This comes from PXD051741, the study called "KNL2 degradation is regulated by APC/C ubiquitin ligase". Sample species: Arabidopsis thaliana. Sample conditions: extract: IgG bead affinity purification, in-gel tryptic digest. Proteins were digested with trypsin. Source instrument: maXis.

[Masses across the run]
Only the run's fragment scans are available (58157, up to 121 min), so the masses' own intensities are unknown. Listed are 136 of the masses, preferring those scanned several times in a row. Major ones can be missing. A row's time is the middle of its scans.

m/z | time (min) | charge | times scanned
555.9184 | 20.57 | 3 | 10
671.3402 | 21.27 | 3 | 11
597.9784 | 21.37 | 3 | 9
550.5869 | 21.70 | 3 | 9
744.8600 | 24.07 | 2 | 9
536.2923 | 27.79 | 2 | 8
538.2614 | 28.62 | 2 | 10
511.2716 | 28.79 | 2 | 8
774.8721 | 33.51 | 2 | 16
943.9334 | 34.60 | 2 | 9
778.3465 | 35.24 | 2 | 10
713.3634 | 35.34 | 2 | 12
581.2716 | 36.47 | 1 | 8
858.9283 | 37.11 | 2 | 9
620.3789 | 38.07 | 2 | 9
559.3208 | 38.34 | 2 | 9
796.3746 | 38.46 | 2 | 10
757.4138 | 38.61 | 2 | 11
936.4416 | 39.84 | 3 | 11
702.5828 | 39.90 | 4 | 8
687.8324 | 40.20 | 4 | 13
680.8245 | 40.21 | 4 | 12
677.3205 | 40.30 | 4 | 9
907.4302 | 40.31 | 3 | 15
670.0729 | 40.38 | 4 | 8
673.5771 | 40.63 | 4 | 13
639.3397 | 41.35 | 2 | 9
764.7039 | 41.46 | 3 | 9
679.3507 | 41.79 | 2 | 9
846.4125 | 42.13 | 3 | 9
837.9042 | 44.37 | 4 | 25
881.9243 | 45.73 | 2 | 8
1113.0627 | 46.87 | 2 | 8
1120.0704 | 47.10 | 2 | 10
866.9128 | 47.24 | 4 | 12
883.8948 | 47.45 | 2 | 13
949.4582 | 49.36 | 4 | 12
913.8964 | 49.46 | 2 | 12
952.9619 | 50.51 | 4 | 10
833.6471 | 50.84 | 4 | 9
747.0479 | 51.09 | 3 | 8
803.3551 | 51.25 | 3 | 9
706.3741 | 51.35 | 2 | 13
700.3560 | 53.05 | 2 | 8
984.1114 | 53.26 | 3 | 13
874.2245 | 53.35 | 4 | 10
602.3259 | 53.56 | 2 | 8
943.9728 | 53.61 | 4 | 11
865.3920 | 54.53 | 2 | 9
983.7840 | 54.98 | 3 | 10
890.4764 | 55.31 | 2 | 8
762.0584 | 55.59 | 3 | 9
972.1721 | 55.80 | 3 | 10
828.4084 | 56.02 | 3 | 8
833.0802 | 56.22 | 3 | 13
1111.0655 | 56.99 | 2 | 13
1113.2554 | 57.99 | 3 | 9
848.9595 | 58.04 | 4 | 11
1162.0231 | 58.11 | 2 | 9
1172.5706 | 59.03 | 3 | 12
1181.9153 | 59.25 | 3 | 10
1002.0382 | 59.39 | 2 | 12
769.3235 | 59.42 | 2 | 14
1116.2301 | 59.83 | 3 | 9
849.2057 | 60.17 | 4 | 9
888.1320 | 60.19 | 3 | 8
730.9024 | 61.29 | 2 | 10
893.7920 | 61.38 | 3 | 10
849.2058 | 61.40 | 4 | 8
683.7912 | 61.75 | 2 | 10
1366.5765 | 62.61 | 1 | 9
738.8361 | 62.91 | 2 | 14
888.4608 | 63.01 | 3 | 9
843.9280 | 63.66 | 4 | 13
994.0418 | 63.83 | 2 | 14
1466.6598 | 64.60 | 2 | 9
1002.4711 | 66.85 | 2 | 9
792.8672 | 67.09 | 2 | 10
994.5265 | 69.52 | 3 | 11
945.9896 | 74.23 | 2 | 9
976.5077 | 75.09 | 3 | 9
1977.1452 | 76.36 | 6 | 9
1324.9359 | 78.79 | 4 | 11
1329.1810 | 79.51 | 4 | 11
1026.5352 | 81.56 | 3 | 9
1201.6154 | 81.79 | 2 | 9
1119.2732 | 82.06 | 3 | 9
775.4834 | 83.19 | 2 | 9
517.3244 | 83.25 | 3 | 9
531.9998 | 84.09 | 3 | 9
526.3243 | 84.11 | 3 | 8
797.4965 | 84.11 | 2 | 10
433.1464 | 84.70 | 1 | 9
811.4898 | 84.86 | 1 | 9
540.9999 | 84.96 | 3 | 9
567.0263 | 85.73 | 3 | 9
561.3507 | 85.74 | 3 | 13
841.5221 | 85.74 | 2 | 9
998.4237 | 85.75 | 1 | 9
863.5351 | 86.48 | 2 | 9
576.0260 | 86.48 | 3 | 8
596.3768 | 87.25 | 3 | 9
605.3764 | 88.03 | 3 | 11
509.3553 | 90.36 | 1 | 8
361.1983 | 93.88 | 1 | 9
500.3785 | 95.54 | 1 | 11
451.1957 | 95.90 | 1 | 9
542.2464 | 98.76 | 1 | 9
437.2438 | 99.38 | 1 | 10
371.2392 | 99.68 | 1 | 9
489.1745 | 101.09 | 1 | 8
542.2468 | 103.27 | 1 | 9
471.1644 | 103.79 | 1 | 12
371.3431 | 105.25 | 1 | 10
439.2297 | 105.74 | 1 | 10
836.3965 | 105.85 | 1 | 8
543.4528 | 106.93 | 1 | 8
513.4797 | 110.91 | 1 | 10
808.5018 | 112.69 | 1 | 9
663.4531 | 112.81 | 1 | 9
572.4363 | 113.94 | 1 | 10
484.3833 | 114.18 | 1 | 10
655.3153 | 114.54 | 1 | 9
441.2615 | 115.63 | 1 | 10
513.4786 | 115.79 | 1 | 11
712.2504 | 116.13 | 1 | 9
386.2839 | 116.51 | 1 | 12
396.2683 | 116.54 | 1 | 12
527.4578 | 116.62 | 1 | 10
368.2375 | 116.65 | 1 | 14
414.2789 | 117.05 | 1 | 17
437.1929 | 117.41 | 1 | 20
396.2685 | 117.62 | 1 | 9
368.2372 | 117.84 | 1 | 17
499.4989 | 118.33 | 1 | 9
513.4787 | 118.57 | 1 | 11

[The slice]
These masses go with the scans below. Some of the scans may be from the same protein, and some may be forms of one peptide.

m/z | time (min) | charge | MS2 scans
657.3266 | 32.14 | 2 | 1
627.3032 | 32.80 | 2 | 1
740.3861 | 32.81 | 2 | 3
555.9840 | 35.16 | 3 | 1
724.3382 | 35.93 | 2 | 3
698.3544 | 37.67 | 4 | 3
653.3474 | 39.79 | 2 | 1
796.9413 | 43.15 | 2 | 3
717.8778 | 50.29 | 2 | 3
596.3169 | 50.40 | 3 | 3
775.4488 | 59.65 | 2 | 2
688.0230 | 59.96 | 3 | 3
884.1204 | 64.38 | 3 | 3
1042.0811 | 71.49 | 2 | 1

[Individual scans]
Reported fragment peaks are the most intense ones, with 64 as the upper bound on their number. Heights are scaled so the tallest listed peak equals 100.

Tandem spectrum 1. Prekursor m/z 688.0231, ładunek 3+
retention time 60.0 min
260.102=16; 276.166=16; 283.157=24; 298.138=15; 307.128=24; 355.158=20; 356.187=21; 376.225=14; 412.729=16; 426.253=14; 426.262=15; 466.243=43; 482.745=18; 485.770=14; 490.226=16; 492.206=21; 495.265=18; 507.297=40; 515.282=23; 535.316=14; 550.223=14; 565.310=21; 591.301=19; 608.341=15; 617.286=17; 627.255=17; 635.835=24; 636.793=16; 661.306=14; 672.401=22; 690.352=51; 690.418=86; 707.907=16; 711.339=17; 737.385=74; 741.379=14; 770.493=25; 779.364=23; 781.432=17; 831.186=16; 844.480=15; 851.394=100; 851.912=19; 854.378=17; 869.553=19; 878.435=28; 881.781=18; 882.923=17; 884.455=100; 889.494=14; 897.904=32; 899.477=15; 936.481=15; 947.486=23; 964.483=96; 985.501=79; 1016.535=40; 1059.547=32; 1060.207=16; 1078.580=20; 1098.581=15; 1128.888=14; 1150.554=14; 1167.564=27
Candidate: HSQLVNDGLLTFTENFVK (0.90)
Protein: Exocyst complex component SEC8 (SEC8, Q93YU5)
Annotated peaks:
283.16  b5^2
376.23  y3-NH3
466.24  b4
482.75  b9^2
492.21  FTEN internal
507.30  y4
565.31  b5
737.39  y6
851.39  b8
884.46  y7
964.48  b9
985.50  y8
1059.55  b10-H2O
1098.58  y9

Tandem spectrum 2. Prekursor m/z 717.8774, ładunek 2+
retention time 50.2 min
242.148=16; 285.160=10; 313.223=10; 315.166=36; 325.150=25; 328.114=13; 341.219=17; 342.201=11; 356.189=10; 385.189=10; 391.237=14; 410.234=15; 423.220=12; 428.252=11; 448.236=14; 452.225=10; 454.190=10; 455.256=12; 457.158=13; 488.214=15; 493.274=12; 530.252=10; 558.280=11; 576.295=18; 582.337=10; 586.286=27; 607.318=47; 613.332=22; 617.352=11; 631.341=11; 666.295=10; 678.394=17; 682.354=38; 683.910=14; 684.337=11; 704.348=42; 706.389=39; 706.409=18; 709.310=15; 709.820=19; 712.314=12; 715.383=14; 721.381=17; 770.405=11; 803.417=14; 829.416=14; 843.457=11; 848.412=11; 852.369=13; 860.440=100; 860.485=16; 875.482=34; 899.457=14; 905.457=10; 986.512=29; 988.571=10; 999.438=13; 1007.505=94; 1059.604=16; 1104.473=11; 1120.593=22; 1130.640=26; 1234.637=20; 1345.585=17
Candidate: SINLFGVQQIC[Carbamidomethyl]R (0.99)
Protein: Exocyst complex component SEC8 (SEC8, Q93YU5)
Annotated peaks:
315.17  b3
341.22  INL internal
410.23  b4-H2O
428.25  b4
448.24  y3
558.28  y4-H2O
576.30  y4
704.35  y5
803.42  y6
860.44  y7
1007.51  y8
1120.59  y9
1234.64  y10
Probable second peptide in the scan: HILENVPDDESELAYFEK (3+), giving y3 423.22, b4 493.27, y4 586.29, b5 607.32, b6 706.39, y6 770.41, y11 1345.59

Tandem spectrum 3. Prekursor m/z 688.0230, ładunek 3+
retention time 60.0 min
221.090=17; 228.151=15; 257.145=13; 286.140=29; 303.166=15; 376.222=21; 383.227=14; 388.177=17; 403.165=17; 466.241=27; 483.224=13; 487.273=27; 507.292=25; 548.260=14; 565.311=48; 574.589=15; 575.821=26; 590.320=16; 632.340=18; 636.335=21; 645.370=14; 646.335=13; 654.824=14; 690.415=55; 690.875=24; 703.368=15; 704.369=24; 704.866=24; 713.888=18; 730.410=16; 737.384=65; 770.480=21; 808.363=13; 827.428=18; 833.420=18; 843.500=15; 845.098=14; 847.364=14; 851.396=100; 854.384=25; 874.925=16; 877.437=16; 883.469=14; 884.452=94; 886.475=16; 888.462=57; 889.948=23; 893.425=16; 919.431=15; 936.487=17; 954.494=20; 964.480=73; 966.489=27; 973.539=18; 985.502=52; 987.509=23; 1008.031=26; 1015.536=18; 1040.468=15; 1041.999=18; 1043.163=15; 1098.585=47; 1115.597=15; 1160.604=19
Same precursor as scan 1 and at about the same time. Shared peaks include scan 1's b5, b8, b9, y4, y6, y7, y8 and y9.
Candidate: HSQLVNDGLLTFTENFVK (0.99)
Protein: Exocyst complex component SEC8 (SEC8, Q93YU5)
Annotated peaks:
286.14  DGL internal
376.22  y3-NH3
466.24  b4
507.29  y4
565.31  b5
636.34  y5
654.82  b12-NH3^2
704.87  b13-H2O^2
737.38  y6
851.40  b8
884.45  y7
936.49  a9
954.49  y17-NH3^2
964.48  b9
985.50  y8
1098.59  y9
1160.60  b11-H2O

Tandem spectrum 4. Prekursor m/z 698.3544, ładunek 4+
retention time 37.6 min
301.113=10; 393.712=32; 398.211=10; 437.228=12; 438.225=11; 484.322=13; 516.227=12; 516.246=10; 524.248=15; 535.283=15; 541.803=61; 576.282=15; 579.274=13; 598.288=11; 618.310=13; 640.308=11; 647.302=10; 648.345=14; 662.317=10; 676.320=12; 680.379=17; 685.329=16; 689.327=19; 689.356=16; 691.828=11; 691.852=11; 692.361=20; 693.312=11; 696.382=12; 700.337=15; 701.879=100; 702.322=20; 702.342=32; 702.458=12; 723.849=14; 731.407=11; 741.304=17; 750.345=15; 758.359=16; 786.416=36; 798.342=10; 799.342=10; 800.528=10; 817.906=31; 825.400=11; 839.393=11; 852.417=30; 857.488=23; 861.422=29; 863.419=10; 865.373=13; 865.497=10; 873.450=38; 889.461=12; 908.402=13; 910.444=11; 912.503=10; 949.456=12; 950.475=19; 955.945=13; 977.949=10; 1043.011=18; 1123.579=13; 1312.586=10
Candidate: EKPQN[Deamidated]GISNSGTHLAVSPVSPLM[Oxidation]APGGK (0.80)
Protein: Exocyst complex component SEC8 (SEC8, Q93YU5), if the peptide is right
Annotated peaks:
301.11  QN[Deamidated]G internal
393.71  y8^2
437.23  y9^2
535.28  y11^2
576.28  y6
598.29  b5
676.32  b13^2
689.36  y7
723.85  b14-H2O^2
786.42  y8
817.91  b16^2
852.42  b17-H2O^2
861.42  b17^2
873.45  y9
950.48  b19-H2O^2
1043.01  b21-NH3^2

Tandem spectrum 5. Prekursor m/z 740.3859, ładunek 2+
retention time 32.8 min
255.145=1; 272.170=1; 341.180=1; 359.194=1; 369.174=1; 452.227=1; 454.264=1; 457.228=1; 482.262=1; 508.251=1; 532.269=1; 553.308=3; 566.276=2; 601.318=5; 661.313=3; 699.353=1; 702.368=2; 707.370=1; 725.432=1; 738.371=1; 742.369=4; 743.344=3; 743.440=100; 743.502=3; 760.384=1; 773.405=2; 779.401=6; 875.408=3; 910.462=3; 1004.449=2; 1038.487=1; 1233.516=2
Candidate: ILDDLHAHLYNR (0.90)
Protein: Exocyst complex component SEC8 (SEC8, Q93YU5)
Annotated peaks:
452.23  y3
457.23  b4
702.37  y5
707.37  b6
773.41  y6
910.46  y7
Probable second peptide in the scan: DENDEDVEDLER (2+), giving y4 532.27, y5 661.31, y6 760.38, y7 875.41, y8 1004.45, y10 1233.52

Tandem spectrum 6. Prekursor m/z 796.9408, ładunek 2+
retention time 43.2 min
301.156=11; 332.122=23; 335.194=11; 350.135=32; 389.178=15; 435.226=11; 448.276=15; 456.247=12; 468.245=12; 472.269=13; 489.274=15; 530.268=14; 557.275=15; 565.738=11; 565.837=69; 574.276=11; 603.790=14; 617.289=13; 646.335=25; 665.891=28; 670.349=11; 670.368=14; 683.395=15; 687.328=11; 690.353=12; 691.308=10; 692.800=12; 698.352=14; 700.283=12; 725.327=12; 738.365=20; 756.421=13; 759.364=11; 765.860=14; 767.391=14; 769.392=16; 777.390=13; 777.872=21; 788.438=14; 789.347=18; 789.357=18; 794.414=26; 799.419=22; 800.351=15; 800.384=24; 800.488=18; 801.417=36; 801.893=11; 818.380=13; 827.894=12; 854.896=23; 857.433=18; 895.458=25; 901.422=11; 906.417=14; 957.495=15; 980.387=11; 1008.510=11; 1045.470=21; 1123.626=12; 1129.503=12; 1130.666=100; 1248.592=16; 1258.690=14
Candidate: FDSLPHVVHILTSK (0.90)
Protein: Exocyst complex component SEC8 (SEC8, Q93YU5)
Annotated peaks:
332.12  b3-H2O
335.19  y3
350.14  b3
448.28  y4
565.84  y10^2
665.89  y12^2
683.40  PHVVHI internal
788.44  parent-NH3^2
895.46  b8
1130.67  y10
1258.69  b11

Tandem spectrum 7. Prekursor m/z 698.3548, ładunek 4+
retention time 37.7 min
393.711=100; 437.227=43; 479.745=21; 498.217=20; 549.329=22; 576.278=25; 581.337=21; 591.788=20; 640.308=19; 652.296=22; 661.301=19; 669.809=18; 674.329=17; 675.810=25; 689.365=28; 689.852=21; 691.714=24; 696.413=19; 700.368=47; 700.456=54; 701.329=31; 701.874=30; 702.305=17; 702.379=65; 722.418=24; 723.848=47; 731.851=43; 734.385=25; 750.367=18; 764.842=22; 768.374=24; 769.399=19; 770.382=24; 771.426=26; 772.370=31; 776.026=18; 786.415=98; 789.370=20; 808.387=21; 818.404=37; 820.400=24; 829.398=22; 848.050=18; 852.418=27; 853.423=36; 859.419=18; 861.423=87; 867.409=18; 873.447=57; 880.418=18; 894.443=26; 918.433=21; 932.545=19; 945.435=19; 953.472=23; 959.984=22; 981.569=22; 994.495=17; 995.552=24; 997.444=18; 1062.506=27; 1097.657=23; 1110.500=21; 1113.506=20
Candidate: EKPQN[Deamidated]GISNSGTHLAVSPVSPLM[Oxidation]APGGK (0.65); or EKPQNGISN[Deamidated]SGTHLAVSPVSPLM[Oxidation]APGGK (0.20)
Too few site-determining ions to place the modification firmly.
Protein: Exocyst complex component SEC8 (SEC8, Q93YU5)
Annotated peaks, taking the likeliest candidate:
393.71  y8^2
437.23  y9^2
576.28  y6
689.37  y7
722.42  y8-CH4SO
723.85  b14-H2O^2
786.42  y8
852.42  b17-H2O^2
861.42  b17^2
873.45  y9
959.98  y20-NH3^2
994.50  b20-NH3^2
1113.51  b11

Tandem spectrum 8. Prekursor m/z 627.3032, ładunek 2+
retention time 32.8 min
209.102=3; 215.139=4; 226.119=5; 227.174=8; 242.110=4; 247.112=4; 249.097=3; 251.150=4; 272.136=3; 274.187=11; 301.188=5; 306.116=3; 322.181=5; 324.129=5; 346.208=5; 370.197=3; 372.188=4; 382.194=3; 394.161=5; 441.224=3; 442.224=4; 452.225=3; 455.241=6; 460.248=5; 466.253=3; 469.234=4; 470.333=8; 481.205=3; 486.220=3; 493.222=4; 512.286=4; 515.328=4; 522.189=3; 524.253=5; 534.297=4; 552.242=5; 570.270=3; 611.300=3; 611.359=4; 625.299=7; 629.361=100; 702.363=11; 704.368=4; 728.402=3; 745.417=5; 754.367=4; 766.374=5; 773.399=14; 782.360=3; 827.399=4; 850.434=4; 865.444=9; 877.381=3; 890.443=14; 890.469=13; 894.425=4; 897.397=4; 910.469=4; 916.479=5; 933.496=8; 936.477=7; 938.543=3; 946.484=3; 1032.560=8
Relative to scan 5, this peptide measures about 226.17 Da lighter. Shared peaks include that scan's y3, y5, y6 and y7. Moved by the same mass: that scan's b6 to 481.21 (b4 here).
Candidate: DDLHAHLYNR (0.80)
Protein: Exocyst complex component SEC8 (SEC8, Q93YU5), if the peptide is right
Annotated peaks:
272.14  y2-NH3
452.23  y3
481.21  b4
512.29  y8^2
552.24  b5
702.36  y5
773.40  y6
910.47  y7

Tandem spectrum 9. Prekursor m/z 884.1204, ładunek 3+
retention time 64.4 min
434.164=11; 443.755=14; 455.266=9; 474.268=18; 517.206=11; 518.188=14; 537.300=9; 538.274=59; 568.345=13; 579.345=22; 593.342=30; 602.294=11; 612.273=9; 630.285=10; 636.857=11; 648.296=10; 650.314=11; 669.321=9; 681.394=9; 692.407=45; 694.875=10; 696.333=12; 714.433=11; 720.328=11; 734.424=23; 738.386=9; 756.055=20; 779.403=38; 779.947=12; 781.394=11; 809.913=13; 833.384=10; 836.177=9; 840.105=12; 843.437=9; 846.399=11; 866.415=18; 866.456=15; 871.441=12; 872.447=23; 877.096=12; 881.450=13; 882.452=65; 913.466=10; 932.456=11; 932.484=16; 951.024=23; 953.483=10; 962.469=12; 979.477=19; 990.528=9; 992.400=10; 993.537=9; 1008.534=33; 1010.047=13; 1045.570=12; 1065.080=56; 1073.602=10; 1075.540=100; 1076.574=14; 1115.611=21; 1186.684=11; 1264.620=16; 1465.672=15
Candidate: LLSHQLPPWLSDSTPDEFIEAVR (0.90)
Protein: Exocyst complex component SEC8 (SEC8, Q93YU5)
Annotated peaks:
443.76  b8^2
474.27  y4
538.27  y9^2
593.34  b10^2
636.86  b11^2
692.41  b6
696.33  PPWLSD internal
734.42  y6
779.40  b14-H2O^2
1075.54  y9
1465.67  y13

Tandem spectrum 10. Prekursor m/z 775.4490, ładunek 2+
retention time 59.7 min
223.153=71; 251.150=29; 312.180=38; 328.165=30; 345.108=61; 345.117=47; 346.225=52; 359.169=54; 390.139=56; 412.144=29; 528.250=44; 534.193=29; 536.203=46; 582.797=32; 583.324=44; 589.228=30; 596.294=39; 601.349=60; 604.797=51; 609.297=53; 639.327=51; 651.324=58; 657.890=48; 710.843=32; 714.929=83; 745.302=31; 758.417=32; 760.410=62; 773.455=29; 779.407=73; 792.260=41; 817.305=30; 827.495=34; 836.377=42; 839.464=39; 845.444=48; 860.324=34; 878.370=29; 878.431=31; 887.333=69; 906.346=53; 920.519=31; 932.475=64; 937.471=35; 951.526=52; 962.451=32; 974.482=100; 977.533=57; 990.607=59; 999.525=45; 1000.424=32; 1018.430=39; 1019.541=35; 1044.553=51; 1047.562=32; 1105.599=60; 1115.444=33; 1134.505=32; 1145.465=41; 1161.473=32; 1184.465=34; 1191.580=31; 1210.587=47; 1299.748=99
Candidate: HIISLLDQIEGIAK (0.60)
Protein: Exocyst complex component SEC8 (SEC8, Q93YU5), if the peptide is right
Annotated peaks:
223.15  a2
251.15  b2
346.23  b3-H2O
920.52  b8
1299.75  y12

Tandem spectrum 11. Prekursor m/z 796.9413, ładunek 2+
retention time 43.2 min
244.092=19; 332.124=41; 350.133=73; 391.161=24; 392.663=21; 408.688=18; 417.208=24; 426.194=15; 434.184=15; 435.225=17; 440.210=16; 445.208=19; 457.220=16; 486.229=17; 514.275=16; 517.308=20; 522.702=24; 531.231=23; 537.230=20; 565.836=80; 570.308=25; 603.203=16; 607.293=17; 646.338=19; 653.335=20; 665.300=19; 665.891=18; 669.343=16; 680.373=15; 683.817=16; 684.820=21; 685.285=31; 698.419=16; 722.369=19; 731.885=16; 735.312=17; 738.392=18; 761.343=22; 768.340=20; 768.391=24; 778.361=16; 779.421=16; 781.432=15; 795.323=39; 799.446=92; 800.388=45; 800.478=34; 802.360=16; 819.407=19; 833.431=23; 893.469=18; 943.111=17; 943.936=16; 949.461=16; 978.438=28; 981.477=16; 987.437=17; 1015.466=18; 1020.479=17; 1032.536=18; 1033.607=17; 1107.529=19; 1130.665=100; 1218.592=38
The same precursor as scan 6 and at about the same time. Shared peaks include that scan's b3, y10, y10^2 and y12^2.
Candidate: FDSLPHVVHILTSK (0.99)
Protein: Exocyst complex component SEC8 (SEC8, Q93YU5)
Annotated peaks:
332.12  b3-H2O
350.13  b3
445.21  b4-H2O
517.31  y9^2
565.84  y10^2
665.89  y12^2
680.37  b12^2
698.42  y6
1032.54  b9
1033.61  y9
1130.67  y10

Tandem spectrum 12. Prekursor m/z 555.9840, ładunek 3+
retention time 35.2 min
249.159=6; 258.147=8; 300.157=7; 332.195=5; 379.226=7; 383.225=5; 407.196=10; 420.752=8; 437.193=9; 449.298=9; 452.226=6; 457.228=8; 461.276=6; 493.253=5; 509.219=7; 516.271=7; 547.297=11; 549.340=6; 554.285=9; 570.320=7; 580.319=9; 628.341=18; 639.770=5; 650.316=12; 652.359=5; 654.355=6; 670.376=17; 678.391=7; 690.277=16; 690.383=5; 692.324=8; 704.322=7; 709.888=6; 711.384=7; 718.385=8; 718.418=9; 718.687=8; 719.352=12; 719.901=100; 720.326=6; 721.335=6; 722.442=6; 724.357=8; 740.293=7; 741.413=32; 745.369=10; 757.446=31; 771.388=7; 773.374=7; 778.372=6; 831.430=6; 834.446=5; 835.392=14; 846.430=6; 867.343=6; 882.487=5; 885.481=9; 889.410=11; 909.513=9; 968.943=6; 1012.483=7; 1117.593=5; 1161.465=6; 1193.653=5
Candidate: KEEVLAAPAPIVAETK (0.90)
Protein: a variant or close relative of Patellin-2 (PATL2, Q56ZI2)
Annotated peaks:
258.15  b2
379.23  y7^2
670.38  b6
741.41  b7
757.45  y7
909.51  b9

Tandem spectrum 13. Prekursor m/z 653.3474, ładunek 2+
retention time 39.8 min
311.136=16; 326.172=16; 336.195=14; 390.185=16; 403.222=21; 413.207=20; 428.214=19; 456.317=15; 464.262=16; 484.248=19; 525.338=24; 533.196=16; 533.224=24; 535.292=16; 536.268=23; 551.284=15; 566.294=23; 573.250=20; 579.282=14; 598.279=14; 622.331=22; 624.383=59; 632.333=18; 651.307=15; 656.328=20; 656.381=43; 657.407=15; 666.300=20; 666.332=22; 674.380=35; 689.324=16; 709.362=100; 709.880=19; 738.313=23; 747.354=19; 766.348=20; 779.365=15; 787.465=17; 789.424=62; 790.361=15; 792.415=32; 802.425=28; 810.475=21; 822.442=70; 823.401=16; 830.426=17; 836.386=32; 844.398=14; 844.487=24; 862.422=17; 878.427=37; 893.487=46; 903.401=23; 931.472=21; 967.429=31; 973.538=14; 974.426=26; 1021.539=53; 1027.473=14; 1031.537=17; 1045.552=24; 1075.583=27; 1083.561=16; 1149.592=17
Candidate: GVQQAISSAAAFR (0.99)
Protein: Exocyst complex component SEC8 (SEC8, Q93YU5)
Annotated peaks:
413.21  b4
464.26  y4
484.25  b5
535.29  y5
566.29  y11-H2O^2
622.33  y6
709.36  y7
822.44  y8
893.49  y9
1021.54  y10
1149.59  y11

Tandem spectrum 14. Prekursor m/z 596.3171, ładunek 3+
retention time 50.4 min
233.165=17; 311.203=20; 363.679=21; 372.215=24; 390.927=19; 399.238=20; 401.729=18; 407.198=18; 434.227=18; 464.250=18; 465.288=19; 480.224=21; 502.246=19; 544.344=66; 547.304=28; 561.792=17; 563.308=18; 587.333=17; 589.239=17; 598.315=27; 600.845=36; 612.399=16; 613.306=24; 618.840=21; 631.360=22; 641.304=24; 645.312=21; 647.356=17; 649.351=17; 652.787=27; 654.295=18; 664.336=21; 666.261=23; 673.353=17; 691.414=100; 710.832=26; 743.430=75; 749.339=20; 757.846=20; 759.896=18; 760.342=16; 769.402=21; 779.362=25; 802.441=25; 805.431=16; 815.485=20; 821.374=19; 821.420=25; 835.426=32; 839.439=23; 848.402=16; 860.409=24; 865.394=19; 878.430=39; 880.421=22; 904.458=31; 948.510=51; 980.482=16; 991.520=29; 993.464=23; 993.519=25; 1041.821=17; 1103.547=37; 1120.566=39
Candidate: IFENHVVIGELLEM[Oxidation]K (0.90)
Protein: Exocyst complex component SEC8 (SEC8, Q93YU5)
Annotated peaks:
233.17  a2
613.31  a5
631.36  y5-H2O
641.30  b5
649.35  y5
821.42  b7-H2O
835.43  y7
839.44  b7
948.51  y8
991.52  b9-H2O
1120.57  b10-H2O

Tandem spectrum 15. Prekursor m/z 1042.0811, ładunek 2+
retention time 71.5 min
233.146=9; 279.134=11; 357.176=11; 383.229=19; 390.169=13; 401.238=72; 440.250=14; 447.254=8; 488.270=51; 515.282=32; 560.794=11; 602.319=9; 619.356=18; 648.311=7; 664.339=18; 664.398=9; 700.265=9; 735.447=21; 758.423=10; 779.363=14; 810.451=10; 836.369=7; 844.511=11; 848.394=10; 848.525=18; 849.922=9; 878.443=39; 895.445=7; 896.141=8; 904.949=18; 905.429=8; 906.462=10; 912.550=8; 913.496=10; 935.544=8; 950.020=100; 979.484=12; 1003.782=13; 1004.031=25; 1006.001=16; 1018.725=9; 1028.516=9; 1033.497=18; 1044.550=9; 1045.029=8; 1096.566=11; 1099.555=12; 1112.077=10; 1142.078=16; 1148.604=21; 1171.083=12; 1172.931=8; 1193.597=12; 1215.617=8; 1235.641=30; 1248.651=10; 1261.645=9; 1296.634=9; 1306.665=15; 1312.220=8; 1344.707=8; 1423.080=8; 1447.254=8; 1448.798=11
Candidate: ALPTGPVVISPDGLFPALYR (0.90)
Protein: Phosphatidate phosphatase PAH1 (PAH1, Q9SF47)
Annotated peaks:
383.23  b4
440.25  b5
619.36  y5
735.45  b8
848.53  b9
950.02  y18^2
1148.60  y10
1235.64  y11

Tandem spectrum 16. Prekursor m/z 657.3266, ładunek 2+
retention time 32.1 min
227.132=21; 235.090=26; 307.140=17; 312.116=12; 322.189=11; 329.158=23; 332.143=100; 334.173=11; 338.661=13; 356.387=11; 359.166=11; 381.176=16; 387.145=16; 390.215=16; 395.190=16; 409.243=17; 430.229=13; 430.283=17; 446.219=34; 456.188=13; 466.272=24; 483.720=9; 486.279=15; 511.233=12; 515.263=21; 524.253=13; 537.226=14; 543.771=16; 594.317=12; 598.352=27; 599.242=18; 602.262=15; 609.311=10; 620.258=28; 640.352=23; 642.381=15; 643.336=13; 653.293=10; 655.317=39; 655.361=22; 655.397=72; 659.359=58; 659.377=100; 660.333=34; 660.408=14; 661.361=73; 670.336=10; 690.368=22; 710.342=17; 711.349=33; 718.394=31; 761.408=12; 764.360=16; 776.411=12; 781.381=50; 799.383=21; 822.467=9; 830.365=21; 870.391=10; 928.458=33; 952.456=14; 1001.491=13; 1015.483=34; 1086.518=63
Candidate: NLASFADEYRK (0.99)
Protein: Exocyst complex component SEC8 (SEC8, Q93YU5)
Annotated peaks:
466.27  y3
515.26  b5-H2O
543.77  y9^2
710.34  y5
764.36  y6-NH3
781.38  y6
830.37  b8-H2O
928.46  y7
1015.48  y8
1086.52  y9

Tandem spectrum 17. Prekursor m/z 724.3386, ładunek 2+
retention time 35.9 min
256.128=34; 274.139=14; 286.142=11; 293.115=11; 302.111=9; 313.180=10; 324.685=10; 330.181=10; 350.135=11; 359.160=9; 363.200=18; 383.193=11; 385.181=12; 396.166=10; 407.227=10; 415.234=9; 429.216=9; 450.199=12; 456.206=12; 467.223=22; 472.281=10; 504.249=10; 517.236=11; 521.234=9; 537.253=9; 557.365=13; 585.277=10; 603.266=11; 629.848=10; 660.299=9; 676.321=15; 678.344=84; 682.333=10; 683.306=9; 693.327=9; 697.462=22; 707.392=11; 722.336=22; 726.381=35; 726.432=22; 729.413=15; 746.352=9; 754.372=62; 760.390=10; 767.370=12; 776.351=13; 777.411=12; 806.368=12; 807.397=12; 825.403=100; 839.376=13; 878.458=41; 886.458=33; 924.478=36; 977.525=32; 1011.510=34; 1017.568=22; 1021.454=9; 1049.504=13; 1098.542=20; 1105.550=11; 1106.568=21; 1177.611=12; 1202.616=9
Candidate: GEYSSVASSIYER (0.99)
Protein: Exocyst complex component SEC8 (SEC8, Q93YU5)
Annotated peaks:
256.13  SSV-H2O internal
274.14  SSV internal
350.14  b3
450.20  y3-NH3
467.22  y3
754.37  y6
807.40  y7-H2O
825.40  y7
924.48  y8
1011.51  y9
1098.54  y10

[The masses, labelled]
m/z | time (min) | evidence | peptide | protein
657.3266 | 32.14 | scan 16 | NLASFADEYRK | SEC8
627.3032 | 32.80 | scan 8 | DDLHAHLYNR (uncertain) | SEC8, if the peptide is right
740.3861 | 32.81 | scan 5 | ILDDLHAHLYNR | SEC8
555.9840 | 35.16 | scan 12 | KEEVLAAPAPIVAETK | a variant or close relative of PATL2
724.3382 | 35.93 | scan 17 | GEYSSVASSIYER | SEC8
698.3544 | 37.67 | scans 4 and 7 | EKPQN[Deamidated]GISNSGTHLAVSPVSPLM[Oxidation]APGGK (uncertain) | SEC8, if the peptide is right
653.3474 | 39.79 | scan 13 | GVQQAISSAAAFR | SEC8
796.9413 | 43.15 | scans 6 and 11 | FDSLPHVVHILTSK | SEC8
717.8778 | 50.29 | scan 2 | SINLFGVQQIC[Carbamidomethyl]R | SEC8
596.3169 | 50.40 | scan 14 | IFENHVVIGELLEM[Oxidation]K | SEC8
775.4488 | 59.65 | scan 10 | HIISLLDQIEGIAK (uncertain) | SEC8, if the peptide is right
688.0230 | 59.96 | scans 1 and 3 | HSQLVNDGLLTFTENFVK | SEC8
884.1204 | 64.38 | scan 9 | LLSHQLPPWLSDSTPDEFIEAVR | SEC8
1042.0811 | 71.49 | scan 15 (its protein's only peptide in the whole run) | ALPTGPVVISPDGLFPALYR | PAH1 (rests on one peptide)

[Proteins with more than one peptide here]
- Scans 1, 2, 3, 5, 6, 7, 9, 11, 13, 14, 16 and 17: 10 peptides of Exocyst complex component SEC8 (SEC8, Q93YU5). These scans cover residues 32-45, 200-224, 305-327, 414-441, 460-474, 634-651, 665-677, 859-869 and 958-969 of its 1053 residues. Scans 4, 8 and 10 may belong here too.